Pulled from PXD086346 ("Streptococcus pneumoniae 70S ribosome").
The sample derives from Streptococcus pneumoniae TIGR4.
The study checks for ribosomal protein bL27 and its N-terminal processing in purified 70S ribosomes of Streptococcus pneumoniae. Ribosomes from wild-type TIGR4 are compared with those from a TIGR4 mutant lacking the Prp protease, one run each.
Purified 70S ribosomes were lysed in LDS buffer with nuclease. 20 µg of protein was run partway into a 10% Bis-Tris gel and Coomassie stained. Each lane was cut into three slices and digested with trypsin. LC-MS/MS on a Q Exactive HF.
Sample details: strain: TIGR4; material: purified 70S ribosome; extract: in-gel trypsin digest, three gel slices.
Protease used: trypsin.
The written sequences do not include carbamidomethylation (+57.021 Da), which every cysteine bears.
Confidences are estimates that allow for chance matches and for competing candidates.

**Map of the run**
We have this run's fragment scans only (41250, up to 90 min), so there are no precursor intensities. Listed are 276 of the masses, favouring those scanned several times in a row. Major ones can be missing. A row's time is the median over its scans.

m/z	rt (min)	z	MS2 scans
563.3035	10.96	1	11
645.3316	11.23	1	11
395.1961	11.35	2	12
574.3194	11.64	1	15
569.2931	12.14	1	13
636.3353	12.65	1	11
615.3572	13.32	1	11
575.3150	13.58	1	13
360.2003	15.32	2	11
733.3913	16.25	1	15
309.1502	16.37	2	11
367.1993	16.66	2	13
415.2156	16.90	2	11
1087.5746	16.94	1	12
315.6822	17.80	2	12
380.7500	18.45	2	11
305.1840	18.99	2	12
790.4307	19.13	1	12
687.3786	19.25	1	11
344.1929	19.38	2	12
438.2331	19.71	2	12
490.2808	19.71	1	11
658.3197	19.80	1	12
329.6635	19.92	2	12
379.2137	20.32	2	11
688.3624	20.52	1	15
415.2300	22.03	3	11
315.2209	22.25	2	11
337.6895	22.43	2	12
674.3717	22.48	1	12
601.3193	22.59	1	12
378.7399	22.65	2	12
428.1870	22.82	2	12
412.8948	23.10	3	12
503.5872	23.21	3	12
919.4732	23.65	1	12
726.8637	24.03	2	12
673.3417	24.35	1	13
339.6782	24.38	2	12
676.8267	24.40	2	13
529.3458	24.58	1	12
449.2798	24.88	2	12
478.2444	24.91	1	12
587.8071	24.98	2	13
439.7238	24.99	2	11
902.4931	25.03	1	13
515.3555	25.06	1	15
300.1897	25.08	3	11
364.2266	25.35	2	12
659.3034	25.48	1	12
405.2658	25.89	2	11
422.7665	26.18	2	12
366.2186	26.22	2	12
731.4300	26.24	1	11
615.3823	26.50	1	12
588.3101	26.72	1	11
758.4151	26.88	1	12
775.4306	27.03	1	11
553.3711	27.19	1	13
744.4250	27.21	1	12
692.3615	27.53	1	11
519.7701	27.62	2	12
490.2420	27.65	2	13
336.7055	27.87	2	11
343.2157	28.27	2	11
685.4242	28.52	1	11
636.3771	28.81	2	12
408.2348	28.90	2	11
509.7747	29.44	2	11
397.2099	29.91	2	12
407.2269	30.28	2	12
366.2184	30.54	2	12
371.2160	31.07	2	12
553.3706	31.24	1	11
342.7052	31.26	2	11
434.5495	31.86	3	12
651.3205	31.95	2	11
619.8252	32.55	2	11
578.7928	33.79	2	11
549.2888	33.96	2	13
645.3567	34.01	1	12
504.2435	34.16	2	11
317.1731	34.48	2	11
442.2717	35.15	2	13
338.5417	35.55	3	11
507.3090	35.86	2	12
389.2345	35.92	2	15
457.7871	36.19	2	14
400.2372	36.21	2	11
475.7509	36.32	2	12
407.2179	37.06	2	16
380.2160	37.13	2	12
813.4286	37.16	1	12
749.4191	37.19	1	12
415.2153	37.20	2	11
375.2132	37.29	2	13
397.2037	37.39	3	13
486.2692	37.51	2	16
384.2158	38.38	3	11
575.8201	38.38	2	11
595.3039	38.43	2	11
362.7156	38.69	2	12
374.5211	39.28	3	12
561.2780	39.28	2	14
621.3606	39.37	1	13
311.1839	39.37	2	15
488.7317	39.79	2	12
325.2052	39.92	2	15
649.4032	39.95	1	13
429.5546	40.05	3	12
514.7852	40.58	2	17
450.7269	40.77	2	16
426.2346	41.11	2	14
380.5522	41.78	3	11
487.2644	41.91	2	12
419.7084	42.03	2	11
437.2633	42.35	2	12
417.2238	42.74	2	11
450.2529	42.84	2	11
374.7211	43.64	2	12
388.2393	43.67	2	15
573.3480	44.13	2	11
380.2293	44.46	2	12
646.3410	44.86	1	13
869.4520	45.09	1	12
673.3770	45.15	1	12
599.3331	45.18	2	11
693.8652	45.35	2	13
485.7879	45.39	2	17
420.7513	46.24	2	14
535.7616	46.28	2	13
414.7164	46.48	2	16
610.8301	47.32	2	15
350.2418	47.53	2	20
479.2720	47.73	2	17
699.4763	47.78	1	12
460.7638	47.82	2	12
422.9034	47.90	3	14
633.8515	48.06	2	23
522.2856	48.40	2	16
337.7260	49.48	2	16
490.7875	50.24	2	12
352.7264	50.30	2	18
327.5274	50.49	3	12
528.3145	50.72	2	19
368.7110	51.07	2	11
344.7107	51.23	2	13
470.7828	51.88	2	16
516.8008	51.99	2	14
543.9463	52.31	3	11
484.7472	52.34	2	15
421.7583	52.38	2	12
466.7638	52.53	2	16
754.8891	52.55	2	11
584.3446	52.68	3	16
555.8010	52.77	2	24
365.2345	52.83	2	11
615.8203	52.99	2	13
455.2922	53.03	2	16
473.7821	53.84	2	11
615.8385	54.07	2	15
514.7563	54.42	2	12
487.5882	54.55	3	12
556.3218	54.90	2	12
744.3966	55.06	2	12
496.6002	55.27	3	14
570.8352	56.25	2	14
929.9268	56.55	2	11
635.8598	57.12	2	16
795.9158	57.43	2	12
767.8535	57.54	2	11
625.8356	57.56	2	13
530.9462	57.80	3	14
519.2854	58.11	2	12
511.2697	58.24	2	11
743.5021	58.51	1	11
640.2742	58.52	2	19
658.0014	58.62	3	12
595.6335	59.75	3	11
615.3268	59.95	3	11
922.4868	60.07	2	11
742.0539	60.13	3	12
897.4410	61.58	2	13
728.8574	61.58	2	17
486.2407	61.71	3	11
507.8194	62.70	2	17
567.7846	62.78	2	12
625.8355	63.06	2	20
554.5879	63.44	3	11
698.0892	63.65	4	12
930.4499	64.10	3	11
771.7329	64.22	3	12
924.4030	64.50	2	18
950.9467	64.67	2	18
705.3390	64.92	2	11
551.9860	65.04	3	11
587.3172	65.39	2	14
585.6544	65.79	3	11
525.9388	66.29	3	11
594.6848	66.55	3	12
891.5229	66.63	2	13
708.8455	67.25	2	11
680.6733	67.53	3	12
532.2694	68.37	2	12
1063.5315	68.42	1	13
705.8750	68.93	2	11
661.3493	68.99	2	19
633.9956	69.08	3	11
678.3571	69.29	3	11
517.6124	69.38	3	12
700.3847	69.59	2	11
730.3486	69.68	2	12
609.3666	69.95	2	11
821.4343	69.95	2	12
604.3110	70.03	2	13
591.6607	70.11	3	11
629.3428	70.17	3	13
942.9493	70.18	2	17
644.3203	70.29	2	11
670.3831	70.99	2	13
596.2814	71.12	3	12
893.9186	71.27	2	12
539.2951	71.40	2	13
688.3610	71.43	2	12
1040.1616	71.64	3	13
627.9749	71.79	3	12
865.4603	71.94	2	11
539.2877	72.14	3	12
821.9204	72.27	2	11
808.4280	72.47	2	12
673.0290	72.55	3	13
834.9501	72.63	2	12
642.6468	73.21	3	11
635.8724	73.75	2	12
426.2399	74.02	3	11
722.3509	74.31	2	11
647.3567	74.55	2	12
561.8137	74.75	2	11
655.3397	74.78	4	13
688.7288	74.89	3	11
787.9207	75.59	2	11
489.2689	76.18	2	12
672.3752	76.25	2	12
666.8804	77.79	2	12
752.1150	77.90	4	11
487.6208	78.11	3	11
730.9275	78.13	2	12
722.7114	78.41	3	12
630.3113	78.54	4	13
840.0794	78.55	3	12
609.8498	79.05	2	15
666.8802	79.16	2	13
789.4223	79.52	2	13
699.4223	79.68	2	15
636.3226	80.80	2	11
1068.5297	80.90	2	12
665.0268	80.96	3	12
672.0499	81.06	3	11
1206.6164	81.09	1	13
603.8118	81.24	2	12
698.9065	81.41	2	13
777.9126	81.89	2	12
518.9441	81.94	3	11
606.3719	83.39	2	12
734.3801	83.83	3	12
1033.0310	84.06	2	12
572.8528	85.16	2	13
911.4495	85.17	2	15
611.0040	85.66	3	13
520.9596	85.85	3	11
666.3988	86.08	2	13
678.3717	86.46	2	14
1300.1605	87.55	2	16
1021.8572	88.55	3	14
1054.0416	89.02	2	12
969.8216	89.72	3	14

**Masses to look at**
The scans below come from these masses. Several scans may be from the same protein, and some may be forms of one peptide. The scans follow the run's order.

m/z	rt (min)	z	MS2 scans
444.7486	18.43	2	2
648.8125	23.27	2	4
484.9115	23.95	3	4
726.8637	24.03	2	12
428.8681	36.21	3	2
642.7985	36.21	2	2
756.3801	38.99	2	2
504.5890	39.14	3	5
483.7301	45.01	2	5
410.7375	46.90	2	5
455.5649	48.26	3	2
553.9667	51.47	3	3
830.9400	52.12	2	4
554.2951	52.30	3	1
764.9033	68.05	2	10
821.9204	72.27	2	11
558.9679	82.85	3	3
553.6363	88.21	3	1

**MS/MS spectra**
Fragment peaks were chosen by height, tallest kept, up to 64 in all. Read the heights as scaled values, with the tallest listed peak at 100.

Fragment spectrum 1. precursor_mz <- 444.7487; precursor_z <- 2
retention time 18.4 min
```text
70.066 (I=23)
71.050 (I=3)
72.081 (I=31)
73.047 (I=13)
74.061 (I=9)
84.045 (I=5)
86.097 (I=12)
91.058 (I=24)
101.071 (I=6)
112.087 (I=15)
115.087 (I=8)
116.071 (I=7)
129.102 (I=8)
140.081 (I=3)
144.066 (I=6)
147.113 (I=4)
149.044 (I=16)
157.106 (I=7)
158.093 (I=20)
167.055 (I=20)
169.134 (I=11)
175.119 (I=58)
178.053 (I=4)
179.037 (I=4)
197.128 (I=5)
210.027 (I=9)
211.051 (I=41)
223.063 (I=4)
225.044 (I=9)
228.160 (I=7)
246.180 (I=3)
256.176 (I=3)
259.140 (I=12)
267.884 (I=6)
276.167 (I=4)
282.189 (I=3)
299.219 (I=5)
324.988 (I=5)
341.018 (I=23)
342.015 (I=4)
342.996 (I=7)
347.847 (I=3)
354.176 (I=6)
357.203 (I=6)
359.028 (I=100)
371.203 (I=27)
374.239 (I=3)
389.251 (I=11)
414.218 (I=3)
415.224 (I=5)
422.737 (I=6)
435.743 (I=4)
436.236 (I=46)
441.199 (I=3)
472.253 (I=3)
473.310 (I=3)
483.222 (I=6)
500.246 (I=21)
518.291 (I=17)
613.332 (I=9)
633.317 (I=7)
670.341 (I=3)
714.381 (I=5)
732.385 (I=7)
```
Peak assignments: 175.119 y1 +R | 276.167 y2 +T | 389.251 y3 +L | 518.291 y4 +E | 633.317 y5 +D | 732.385 y6 +V | 256.176 b2 +RV | 371.203 b3 +D | 500.246 b4 +E | 613.332 b5 +L | 714.381 b6 +T | 158.093 y1-NH3 | 259.140 y2-NH3 | 354.176 b3-NH3 | 483.222 b4-NH3 | 472.253 a4 | 435.743 p-H2O 2+ | 436.236 p-NH3 2+ | 72.081 Imm-V | 74.061 Imm-T | 84.045 Imm-E-H2O | 86.097 Imm-L/I | 112.087 Imm-R-NH3
Candidate: RVDELTR (very strong, 99%)

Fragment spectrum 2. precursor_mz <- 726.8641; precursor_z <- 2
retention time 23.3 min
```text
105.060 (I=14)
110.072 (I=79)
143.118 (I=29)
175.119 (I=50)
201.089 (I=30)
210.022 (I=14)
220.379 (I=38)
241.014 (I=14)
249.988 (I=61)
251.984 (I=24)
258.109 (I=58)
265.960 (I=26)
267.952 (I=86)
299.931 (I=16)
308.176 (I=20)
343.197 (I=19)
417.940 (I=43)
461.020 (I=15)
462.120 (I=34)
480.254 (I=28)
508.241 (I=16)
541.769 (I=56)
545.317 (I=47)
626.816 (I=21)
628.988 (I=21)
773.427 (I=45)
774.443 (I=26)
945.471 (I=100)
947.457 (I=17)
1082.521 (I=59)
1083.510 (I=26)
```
Peak assignments: 175.119 y1 +R | 545.317 y4 +QNK | 773.427 y6 +LD | 945.471 y8 +GD | 1082.521 y9 +H | 541.769 y9 2+ | 626.816 y11 2+ +GI | 201.089 b2 +AE | 258.109 b3 +G | 110.072 Imm-H
Candidate: AEGIHGDLDQNKR (very strong, 99%)

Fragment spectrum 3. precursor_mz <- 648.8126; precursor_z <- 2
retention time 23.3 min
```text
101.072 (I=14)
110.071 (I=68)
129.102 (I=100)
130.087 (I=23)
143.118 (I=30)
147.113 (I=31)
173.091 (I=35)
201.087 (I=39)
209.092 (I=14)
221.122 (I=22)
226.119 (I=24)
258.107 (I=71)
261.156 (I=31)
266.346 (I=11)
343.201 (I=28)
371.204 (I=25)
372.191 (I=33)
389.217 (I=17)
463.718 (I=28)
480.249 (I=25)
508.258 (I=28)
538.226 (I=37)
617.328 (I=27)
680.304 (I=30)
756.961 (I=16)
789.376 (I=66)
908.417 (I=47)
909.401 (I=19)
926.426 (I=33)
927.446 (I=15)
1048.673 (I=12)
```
Relative to scan 2, the neutral mass is about 156.10 Da lighter. Recurring here: that scan's b2 and b3. Moved by the same mass, divided by the ion's charge: that scan's y4 to 389.217 (y3 here), y6 to 617.328 (y5 here), y8 to 789.376 (y7 here), y9 to 926.426 (y8 here), y9 2+ to 463.718 (y8 2+ here).
Peak assignments: 147.113 y1 +K | 261.156 y2 +N | 389.217 y3 +Q | 617.328 y5 +LD | 789.376 y7 +GD | 926.426 y8 +H | 463.718 y8 2+ | 201.087 b2 +AE | 258.107 b3 +G | 508.258 b5 +IH | 680.304 b7 +GD | 908.417 b9 +LD | 129.102 y1-H2O | 130.087 y1-NH3 | 371.204 y3-H2O | 372.191 y3-NH3 | 909.401 y8-NH3 | 173.091 a2 | 101.072 Imm-Q | 110.071 Imm-H
Candidate: AEGIHGDLDQNK (very strong, 99%)

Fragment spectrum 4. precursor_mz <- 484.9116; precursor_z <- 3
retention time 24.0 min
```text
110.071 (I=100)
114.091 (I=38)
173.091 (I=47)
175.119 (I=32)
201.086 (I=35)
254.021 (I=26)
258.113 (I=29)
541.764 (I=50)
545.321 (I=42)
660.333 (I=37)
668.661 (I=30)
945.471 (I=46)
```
The same neutral mass as scan 2, at another charge. Shared peaks include that scan's b2, b3, y1, y4, y8 and y9 2+.
Peak assignments: 175.119 y1 +R | 545.321 y4 +QNK | 660.333 y5 +D | 945.471 y8 +GDL | 541.764 y9 2+ +H | 201.086 b2 +AE | 258.113 b3 +G | 173.091 a2 | 110.071 Imm-H
Candidate: AEGIHGDLDQNKR (very strong, 99%)

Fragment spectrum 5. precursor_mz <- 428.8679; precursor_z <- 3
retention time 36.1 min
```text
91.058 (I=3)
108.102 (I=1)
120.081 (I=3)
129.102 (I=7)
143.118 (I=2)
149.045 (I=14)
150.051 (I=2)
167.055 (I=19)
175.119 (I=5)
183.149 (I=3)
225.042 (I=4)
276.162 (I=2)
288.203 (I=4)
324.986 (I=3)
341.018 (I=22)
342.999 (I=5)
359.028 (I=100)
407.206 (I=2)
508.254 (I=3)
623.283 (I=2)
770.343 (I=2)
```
Peak assignments: 175.119 y1 +R | 276.162 y2 +T | 407.206 y3 +M | 508.254 y4 +T | 623.283 y5 +D | 770.343 y6 +F | 120.081 Imm-F
Candidate: EQEKFDTMTR (strong, 90%)

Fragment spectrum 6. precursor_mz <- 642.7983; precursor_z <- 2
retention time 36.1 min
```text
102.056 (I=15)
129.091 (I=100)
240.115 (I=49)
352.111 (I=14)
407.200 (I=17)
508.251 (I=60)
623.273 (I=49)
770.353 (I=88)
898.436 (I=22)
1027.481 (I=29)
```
The same neutral mass as scan 5, at another charge and at about the same time. Recurring here: scan 5's y3, y4, y5 and y6.
Peak assignments: 407.200 y3 +MTR | 508.251 y4 +T | 623.273 y5 +D | 770.353 y6 +F | 898.436 y7 +K | 1027.481 y8 +E | 102.056 a1
Candidate: EQEKFDTMTR (very strong, 99%)

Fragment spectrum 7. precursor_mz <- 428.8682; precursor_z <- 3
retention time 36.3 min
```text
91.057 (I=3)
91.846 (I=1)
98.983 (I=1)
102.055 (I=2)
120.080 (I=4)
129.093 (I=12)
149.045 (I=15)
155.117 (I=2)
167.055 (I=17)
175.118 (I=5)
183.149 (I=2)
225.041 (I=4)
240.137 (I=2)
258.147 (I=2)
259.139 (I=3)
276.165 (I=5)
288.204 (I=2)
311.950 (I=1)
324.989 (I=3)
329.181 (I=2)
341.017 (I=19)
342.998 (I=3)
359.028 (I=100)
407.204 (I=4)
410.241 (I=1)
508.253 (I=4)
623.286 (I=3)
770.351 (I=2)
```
The same neutral mass as scan 6, at another charge and at about the same time. Recurring here: scan 6's y3, y4, y5 and y6.
Peak assignments: 175.118 y1 +R | 276.165 y2 +T | 407.204 y3 +M | 508.253 y4 +T | 623.286 y5 +D | 770.351 y6 +F | 259.139 y2-NH3 | 102.055 a1 | 120.080 Imm-F
Candidate: EQEKFDTMTR (strong, 90%)

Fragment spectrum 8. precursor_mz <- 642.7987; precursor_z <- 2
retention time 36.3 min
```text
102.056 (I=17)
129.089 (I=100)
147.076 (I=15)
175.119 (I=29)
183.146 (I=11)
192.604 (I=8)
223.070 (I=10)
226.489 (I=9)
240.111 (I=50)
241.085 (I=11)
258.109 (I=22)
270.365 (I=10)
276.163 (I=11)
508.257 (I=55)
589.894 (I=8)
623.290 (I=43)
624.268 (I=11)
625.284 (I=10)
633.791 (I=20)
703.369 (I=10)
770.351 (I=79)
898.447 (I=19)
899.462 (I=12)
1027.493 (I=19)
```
Same neutral mass as scan 7, at another charge and at about the same time. Shared peaks include scan 7's y1, y4, y5 and y6.
Peak assignments: 175.119 y1 +R | 508.257 y4 +TMT | 623.290 y5 +D | 770.351 y6 +F | 898.447 y7 +K | 1027.493 y8 +E | 258.109 b2 +EQ | 241.085 b2-NH3 | 102.056 a1 | 633.791 p-H2O 2+
Candidate: EQEKFDTMTR (very strong, 99%)

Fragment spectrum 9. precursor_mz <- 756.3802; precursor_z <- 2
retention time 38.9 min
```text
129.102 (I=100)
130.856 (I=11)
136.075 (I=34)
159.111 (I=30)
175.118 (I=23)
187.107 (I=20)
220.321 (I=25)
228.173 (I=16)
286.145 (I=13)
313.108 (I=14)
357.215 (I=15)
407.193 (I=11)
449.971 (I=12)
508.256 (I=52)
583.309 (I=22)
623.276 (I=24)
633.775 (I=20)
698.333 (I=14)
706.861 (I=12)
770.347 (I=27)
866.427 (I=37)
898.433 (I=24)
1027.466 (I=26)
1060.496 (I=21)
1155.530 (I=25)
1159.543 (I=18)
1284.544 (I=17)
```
Against scan 8, this peptide measures about 227.16 Da heavier. The peaks in common include scan 8's y1, y4, y5, y6 and y7.
Peak assignments: 175.118 y1 +R | 508.256 y4 +TMT | 623.276 y5 +D | 770.347 y6 +F | 898.433 y7 +K | 1027.466 y8 +E | 1155.530 y9 +Q | 228.173 b2 +VK | 357.215 b3 +E | 698.333 y11-NH3 2+
Candidate: VKEQEKFDTMTR (very strong, 98%)

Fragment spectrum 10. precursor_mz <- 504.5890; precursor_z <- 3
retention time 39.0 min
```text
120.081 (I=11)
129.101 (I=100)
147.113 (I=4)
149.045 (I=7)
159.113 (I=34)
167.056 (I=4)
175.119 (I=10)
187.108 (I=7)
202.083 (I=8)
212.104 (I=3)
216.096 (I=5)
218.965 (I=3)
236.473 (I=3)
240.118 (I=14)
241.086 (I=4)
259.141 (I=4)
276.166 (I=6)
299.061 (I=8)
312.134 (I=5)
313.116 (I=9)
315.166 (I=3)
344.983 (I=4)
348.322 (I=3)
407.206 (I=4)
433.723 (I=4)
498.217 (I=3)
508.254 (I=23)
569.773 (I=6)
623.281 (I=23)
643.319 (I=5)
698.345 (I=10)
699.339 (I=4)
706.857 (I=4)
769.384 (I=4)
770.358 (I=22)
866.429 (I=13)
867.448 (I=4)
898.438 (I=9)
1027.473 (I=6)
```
The same neutral mass as scan 9, in a different charge state and at about the same time. Recurring here: that scan's y1, y4, y5 and y7.
Peak assignments: 175.119 y1 +R | 276.166 y2 +T | 407.206 y3 +M | 508.254 y4 +T | 623.281 y5 +D | 898.438 y7 +KF | 259.141 y2-NH3 | 120.081 Imm-F
Candidate: VKEQEKFDTMTR (very strong, 99%)

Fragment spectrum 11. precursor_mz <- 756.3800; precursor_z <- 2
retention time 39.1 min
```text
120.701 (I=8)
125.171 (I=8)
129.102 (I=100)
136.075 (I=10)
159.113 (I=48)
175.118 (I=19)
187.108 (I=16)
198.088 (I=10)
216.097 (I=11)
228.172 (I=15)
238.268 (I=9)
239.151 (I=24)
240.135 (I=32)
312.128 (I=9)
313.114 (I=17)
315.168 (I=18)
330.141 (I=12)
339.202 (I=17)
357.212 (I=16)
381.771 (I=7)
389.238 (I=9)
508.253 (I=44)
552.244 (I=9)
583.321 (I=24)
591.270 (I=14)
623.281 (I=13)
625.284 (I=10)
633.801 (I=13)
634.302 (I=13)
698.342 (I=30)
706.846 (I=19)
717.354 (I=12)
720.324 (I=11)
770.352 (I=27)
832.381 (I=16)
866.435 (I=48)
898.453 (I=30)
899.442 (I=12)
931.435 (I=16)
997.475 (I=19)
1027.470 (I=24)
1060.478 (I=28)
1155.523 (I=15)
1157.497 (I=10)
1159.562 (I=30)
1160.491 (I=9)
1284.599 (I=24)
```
The same neutral mass as scan 10, in a different charge state and at about the same time. Recurring here: scan 10's y1, y4, y5 and y7.
Peak assignments: 175.118 y1 +R | 508.253 y4 +TMT | 623.281 y5 +D | 770.352 y6 +F | 898.453 y7 +K | 1027.470 y8 +E | 1155.523 y9 +Q | 1284.599 y10 +E | 706.846 y11 2+ +K | 228.172 b2 +VK | 357.212 b3 +E | 633.801 y10-H2O 2+ | 698.342 y11-NH3 2+ | 339.202 b3-H2O | 634.302 y10-H2O 2+ M+1
Candidate: VKEQEKFDTMTR (very strong, 99%)

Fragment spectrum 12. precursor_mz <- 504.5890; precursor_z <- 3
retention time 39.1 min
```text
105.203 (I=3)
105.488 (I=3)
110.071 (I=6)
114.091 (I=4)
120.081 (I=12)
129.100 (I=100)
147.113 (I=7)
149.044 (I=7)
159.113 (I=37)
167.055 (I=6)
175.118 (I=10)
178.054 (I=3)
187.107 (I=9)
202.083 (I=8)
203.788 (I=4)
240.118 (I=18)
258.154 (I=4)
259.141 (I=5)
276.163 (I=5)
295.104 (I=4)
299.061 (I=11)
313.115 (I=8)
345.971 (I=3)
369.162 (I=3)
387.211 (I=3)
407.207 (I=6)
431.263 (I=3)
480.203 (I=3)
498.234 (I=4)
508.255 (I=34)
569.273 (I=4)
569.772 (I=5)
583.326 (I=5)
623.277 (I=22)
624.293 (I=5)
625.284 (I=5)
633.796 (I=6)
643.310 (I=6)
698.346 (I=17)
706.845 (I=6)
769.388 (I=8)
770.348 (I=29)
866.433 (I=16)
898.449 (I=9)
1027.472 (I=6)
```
Same precursor as scan 10 and at about the same time. The peaks in common include scan 10's y1, y2, y3, y4, y5 and y7.
Peak assignments: 175.118 y1 +R | 276.163 y2 +T | 407.207 y3 +M | 508.255 y4 +T | 623.277 y5 +D | 770.348 y6 +F | 898.449 y7 +K | 1027.472 y8 +E | 706.845 y11 2+ +KEQ | 258.154 y2-H2O | 259.141 y2-NH3 | 569.273 y9-H2O 2+ | 569.772 y9-NH3 2+ | 633.796 y10-H2O 2+ | 120.081 Imm-F
Candidate: VKEQEKFDTMTR (very strong, 99%)

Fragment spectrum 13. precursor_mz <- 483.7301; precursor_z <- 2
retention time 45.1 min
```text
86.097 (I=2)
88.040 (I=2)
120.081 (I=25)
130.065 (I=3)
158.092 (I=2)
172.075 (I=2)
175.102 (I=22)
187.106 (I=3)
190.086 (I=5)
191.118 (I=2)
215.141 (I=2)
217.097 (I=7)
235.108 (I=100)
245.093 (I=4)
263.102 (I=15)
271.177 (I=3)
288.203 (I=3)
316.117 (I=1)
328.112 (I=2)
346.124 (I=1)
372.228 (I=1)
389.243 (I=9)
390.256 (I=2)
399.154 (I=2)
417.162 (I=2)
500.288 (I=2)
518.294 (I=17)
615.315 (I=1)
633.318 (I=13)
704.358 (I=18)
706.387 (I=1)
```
Peak assignments: 288.203 y2 +IR | 518.294 y4 +ET | 633.318 y5 +D | 704.358 y6 +A | 263.102 b2 +DF | 158.092 y1-NH3 | 271.177 y2-NH3 | 372.228 y3-NH3 | 500.288 y4-H2O | 615.315 y5-H2O | 245.093 b2-H2O | 88.040 a1 | 235.108 a2 | 215.141 int TI | 328.112 int DET-H2O | 346.124 int DET | 417.162 int ADET | 86.097 Imm-L/I | 120.081 Imm-F
Candidate: DFADETIR (very strong, 99%)

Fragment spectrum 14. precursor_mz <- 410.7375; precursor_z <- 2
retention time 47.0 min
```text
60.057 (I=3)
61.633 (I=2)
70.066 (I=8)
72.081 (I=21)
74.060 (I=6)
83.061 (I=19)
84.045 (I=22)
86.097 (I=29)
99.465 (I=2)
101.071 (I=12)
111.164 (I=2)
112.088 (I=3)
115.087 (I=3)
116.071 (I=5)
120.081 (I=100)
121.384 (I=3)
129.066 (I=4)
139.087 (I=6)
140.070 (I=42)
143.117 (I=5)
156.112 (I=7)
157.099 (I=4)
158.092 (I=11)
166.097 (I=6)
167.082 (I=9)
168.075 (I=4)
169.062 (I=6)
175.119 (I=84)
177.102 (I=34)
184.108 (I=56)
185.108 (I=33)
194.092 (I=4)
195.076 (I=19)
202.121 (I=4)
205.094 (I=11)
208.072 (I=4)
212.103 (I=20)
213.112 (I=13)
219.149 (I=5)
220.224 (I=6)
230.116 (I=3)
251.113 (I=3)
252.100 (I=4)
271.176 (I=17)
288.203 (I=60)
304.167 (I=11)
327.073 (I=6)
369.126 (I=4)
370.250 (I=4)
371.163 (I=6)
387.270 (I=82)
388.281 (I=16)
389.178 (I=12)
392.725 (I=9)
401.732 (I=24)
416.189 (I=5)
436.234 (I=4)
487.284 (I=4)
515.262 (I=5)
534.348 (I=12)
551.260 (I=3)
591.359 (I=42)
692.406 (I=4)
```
Peak assignments: 175.119 y1 +R | 288.203 y2 +I | 387.270 y3 +V | 591.359 y5 +GF | 692.406 y6 +T | 230.116 b2 +QT | 158.092 y1-NH3 | 271.176 y2-NH3 | 370.250 y3-NH3 | 212.103 b2-H2O | 416.189 b4-H2O | 515.262 b5-H2O | 101.071 a1 | 202.121 a2 | 401.732 p-H2O 2+ | 304.167 int GFV | 72.081 Imm-V | 74.060 Imm-T | 84.045 Imm-Q-NH3 | 86.097 Imm-L/I | 112.088 Imm-R-NH3 | 120.081 Imm-F
Candidate: QTGFVIR (very strong, 99%)

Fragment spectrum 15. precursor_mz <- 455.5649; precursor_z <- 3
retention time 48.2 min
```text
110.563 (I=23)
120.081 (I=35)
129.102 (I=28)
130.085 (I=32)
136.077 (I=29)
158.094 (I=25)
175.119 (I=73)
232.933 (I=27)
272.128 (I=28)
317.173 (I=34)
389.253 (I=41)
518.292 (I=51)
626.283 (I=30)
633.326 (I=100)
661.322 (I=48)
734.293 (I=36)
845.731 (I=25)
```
Compared with scan 13, this peptide measures about 398.23 Da heavier. Shared peaks include that scan's y4 and y5. Moved by the same mass: scan 13's b2 to 661.322 (b5 here).
Peak assignments: 175.119 y1 +R | 389.253 y3 +TI | 518.292 y4 +E | 633.326 y5 +D | 661.322 b5 | 158.094 y1-NH3 | 120.081 Imm-F
Candidate: IERDFADETIR (very strong, 99%)

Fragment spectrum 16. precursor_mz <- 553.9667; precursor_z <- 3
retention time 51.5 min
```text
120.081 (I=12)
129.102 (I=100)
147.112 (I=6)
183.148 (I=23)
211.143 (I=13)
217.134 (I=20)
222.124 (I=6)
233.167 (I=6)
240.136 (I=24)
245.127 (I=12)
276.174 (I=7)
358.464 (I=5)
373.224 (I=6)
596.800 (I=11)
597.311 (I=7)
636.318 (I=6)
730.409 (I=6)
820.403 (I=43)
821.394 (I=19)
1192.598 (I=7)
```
Peak assignments: 147.112 y1 +K | 636.318 y7 | 820.403 y9 +PS | 1192.598 y12 +PFK | 596.800 y12 2+ | 129.102 y1-H2O | 240.136 b2-H2O | 120.081 Imm-F
Candidate: EKPLPFKPSGNGFGGK (strong, 90%)

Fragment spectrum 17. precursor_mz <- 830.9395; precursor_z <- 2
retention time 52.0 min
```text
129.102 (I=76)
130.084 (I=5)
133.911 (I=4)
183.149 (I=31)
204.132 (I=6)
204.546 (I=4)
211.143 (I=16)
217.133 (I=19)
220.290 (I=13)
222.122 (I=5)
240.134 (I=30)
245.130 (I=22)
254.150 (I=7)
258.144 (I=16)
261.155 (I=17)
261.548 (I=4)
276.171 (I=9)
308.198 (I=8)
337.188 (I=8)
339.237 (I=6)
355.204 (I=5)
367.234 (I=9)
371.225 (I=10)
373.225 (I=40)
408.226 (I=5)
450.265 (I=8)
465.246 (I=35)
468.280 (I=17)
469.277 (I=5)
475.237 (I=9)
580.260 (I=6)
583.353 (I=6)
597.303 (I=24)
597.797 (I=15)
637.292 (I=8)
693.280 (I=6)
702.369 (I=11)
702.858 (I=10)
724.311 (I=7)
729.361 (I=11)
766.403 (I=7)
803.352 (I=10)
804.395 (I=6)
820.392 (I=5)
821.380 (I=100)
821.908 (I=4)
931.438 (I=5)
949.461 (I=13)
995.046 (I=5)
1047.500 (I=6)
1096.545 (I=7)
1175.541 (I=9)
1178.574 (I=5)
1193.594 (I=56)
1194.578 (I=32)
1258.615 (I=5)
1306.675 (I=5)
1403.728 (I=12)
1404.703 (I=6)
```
Relative to scan 16, the neutral mass is about 0.99 Da heavier. Moved by the same mass, divided by the ion's charge: that scan's y7 to 637.292, y9 to 821.380, y12 to 1193.594, y12 2+ to 597.303.
Peak assignments: 204.132 y2 +GK | 261.155 y3 +G | 408.226 y4 +F | 465.246 y5 +G | 637.292 y7 +GN[Deamidated] | 821.380 y9 +PS | 949.461 y10 +K | 475.237 y10 2+ | 1096.545 y11 +F | 1193.594 y12 +P | 597.303 y12 2+ | 1306.675 y13 +L | 1403.728 y14 +P | 702.369 y14 2+ | 766.403 y15 2+ +K | 258.144 b2 +EK | 355.204 b3 +P | 468.280 b4 +L | 469.277 b8 2+ | 729.361 b14 2+ | 129.102 y1-H2O | 130.084 y1-NH3 | 240.134 b2-H2O | 337.188 b3-H2O | 450.265 b4-H2O | 183.149 int PL-CO | 211.143 int PL | 217.133 int PF-CO | 245.130 int PF | 276.171 int FK | 308.198 int PLP | 339.237 int KPL | 373.225 int PFK
Candidate: EKPLPFKPSGN[Deamidated]GFGGK (very strong, 99%)

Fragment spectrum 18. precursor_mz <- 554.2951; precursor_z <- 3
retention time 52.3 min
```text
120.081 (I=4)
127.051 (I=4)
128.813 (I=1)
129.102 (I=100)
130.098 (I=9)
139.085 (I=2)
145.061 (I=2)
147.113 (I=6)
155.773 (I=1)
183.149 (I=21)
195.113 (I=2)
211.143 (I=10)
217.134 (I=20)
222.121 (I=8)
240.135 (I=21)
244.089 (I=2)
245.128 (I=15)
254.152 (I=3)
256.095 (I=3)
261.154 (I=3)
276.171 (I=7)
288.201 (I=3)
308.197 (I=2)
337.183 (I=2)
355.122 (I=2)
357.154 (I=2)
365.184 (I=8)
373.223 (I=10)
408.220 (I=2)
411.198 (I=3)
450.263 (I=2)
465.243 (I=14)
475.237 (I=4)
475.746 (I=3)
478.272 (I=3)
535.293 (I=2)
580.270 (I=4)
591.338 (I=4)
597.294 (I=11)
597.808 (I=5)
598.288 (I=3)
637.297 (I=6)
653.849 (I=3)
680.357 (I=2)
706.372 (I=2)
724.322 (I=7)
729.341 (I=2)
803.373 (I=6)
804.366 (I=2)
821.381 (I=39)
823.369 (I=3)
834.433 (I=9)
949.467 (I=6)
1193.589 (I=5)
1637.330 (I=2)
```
Same neutral mass as scan 17, in a different charge state and at about the same time. Shared peaks include that scan's y4, y5, y7, y9, y10, y10 2+, y12 and y12 2+.
Peak assignments: 147.113 y1 +K | 261.154 y3 +GG | 408.220 y4 +F | 465.243 y5 +G | 580.270 y6 +N[Deamidated] | 637.297 y7 +G | 724.322 y8 +S | 821.381 y9 +P | 411.198 y9 2+ | 949.467 y10 +K | 475.237 y10 2+ | 1193.589 y12 +PF | 597.294 y12 2+ | 653.849 y13 2+ +L | 129.102 y1-H2O | 803.373 y9-H2O | 804.366 y9-NH3 | 240.135 b2-H2O | 337.183 b3-H2O | 450.263 b4-H2O | 308.197 int PLP | 373.223 int PFK | 120.081 Imm-F
Candidate: EKPLPFKPSGN[Deamidated]GFGGK (very strong, 99%)

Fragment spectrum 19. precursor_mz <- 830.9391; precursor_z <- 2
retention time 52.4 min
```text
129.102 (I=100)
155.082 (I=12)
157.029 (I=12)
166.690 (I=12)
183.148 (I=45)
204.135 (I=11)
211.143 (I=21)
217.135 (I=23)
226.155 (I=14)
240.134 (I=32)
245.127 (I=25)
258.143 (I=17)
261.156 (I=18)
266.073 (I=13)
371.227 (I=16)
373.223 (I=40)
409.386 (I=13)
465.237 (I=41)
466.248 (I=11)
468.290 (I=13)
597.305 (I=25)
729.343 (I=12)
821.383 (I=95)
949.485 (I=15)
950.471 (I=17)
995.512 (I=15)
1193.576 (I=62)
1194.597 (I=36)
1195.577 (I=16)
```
The same neutral mass as scan 18, in a different charge state and at about the same time. The peaks in common include scan 18's y3, y5, y9, y10, y12 and y12 2+.
Peak assignments: 204.135 y2 +GK | 261.156 y3 +G | 465.237 y5 +GF | 821.383 y9 | 949.485 y10 +K | 1193.576 y12 +PF | 597.305 y12 2+ | 258.143 b2 +EK | 468.290 b4 +PL | 129.102 y1-H2O | 240.134 b2-H2O | 211.143 int PL | 226.155 int KP | 373.223 int PFK
Candidate: EKPLPFKPSGN[Deamidated]GFGGK (moderate, 75%); else anything else (very weak, 25%)

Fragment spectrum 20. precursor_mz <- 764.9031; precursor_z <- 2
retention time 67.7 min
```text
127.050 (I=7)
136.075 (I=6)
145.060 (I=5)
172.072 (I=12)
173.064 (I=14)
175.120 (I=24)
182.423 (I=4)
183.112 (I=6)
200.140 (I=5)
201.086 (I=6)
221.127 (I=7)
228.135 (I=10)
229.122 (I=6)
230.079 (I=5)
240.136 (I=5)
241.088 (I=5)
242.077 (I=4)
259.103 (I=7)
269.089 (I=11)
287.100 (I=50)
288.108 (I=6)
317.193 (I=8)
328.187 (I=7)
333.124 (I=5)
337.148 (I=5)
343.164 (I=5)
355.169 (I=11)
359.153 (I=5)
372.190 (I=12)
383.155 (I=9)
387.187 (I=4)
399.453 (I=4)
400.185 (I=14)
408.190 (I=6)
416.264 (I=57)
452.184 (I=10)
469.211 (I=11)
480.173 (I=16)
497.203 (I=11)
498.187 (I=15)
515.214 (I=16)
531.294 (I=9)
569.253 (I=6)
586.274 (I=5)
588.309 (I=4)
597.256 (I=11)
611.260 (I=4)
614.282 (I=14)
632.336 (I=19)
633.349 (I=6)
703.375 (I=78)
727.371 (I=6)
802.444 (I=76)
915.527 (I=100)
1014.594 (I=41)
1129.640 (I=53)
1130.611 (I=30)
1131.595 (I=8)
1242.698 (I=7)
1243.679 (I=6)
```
Peak assignments: 175.120 y1 +R | 317.193 y3 +AA | 416.264 y4 +V | 531.294 y5 +D | 632.336 y6 +T | 703.375 y7 +A | 802.444 y8 +V | 915.527 y9 +L | 1014.594 y10 +V | 1129.640 y11 +D | 1242.698 y12 +L | 172.072 b2 +NG | 287.100 b3 +N[Deamidated] | 400.185 b4 +L | 515.214 b5 +D | 614.282 b6 +V | 727.371 b7 +L | 269.089 b3-H2O | 383.155 b4-NH3 | 497.203 b5-H2O | 498.187 b5-NH3 | 597.256 b6-NH3 | 259.103 a3 | 372.190 a4 | 328.187 int LDV | 387.187 int VATD
Candidate: NGN[Deamidated]LDVLVATDVAAR (moderate, 65%); else N[Deamidated]GNLDVLVATDVAAR (very weak, 35%)

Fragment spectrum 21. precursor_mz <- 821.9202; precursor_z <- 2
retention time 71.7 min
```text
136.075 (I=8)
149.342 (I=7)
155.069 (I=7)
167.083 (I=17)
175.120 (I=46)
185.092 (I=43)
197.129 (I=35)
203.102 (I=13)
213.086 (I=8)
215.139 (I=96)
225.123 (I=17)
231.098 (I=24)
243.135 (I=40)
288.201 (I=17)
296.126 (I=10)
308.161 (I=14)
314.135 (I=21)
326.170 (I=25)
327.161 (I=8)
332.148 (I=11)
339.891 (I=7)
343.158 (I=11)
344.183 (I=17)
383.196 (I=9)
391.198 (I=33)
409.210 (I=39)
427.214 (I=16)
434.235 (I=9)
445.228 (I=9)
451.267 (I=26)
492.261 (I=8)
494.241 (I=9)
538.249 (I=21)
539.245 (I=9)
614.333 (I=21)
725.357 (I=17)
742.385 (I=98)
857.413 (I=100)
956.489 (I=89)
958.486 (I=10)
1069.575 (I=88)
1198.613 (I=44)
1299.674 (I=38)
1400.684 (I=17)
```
Peak assignments: 175.120 y1 +R | 288.201 y2 +I | 451.267 y3 +Y | 614.333 y4 +Y | 742.385 y5 +Q | 857.413 y6 +D | 956.489 y7 +V | 1069.575 y8 +L | 1198.613 y9 +E | 1299.674 y10 +T | 1400.684 y11 +T | 243.135 b2 +EL | 344.183 b3 +T | 445.228 b4 +T | 434.235 y3-NH3 | 725.357 y5-NH3 | 225.123 b2-H2O | 326.170 b3-H2O | 427.214 b4-H2O | 215.139 a2 | 185.092 int TT-H2O | 203.102 int TT | 213.086 int TE-H2O | 231.098 int TE | 314.135 int TTE-H2O | 332.148 int TTE | 136.075 Imm-Y
Candidate: ELTTELVDQYYIR (very strong, 99%)

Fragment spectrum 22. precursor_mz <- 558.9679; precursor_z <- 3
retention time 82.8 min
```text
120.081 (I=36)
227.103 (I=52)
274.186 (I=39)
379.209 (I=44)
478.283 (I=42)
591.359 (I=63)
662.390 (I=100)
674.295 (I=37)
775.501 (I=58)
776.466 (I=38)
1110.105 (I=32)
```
Peak assignments: 379.209 y3 +FGR | 478.283 y4 +V | 591.359 y5 +I | 662.390 y6 +A | 227.103 int PE | 120.081 Imm-F
Candidate: LM[Oxidation]DVAQPELAIVFGR (strong, 90%)

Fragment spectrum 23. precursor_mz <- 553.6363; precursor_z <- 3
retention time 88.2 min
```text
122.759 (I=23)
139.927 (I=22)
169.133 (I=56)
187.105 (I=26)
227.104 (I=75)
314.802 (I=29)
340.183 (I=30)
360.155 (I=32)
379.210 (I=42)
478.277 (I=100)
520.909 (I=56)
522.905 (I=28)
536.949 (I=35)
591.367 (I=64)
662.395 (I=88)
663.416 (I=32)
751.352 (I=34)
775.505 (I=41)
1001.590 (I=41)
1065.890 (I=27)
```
Compared with scan 22, this peptide measures about 15.99 Da lighter. Recurring here: that scan's y3, y4, y5 and y6.
Peak assignments: 379.210 y3 +FGR | 478.277 y4 +V | 591.367 y5 +I | 662.395 y6 +A | 1001.590 y9 +PEL | 360.155 b3 +LMD | 227.104 int PE
Candidate: LMDVAQPELAIVFGR (strong, 90%)

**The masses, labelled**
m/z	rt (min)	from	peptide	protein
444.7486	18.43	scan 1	RVDELTR	cshA
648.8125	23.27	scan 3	AEGIHGDLDQNK	cshA
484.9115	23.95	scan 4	AEGIHGDLDQNKR	cshA
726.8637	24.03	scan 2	AEGIHGDLDQNKR	cshA
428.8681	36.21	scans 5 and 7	EQEKFDTMTR	cshA
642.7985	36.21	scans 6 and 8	EQEKFDTMTR	cshA
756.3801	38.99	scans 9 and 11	VKEQEKFDTMTR	cshA
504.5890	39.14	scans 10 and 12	VKEQEKFDTMTR	cshA
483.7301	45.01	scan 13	DFADETIR	cshA
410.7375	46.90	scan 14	QTGFVIR	cshA
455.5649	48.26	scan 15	IERDFADETIR	cshA
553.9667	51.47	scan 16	EKPLPFKPSGNGFGGK	cshA
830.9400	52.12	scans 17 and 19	EKPLPFKPSGN[Deamidated]GFGGK	cshA
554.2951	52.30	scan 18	EKPLPFKPSGN[Deamidated]GFGGK	cshA
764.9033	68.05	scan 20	NGN[Deamidated]LDVLVATDVAAR (site uncertain)	cshA
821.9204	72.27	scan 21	ELTTELVDQYYIR	cshA
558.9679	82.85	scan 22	LM[Oxidation]DVAQPELAIVFGR	cshA
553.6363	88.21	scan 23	LMDVAQPELAIVFGR	cshA

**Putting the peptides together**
- Scans 1, 2, 3, 4, 5, 6, 7, 8, 9, 10, 11, 12, 13, 14, 15, 16, 17, 18, 20, 21, 22 and 23: 12 peptides of DEAD-box ATP-dependent RNA helicase CshA (cshA, P0A4D7). These scans cover residues 208-247, 251-257, 266-278, 287-301, 385-395, 440-455 and 513-519 of its 524 residues. Scan 19 may belong here too.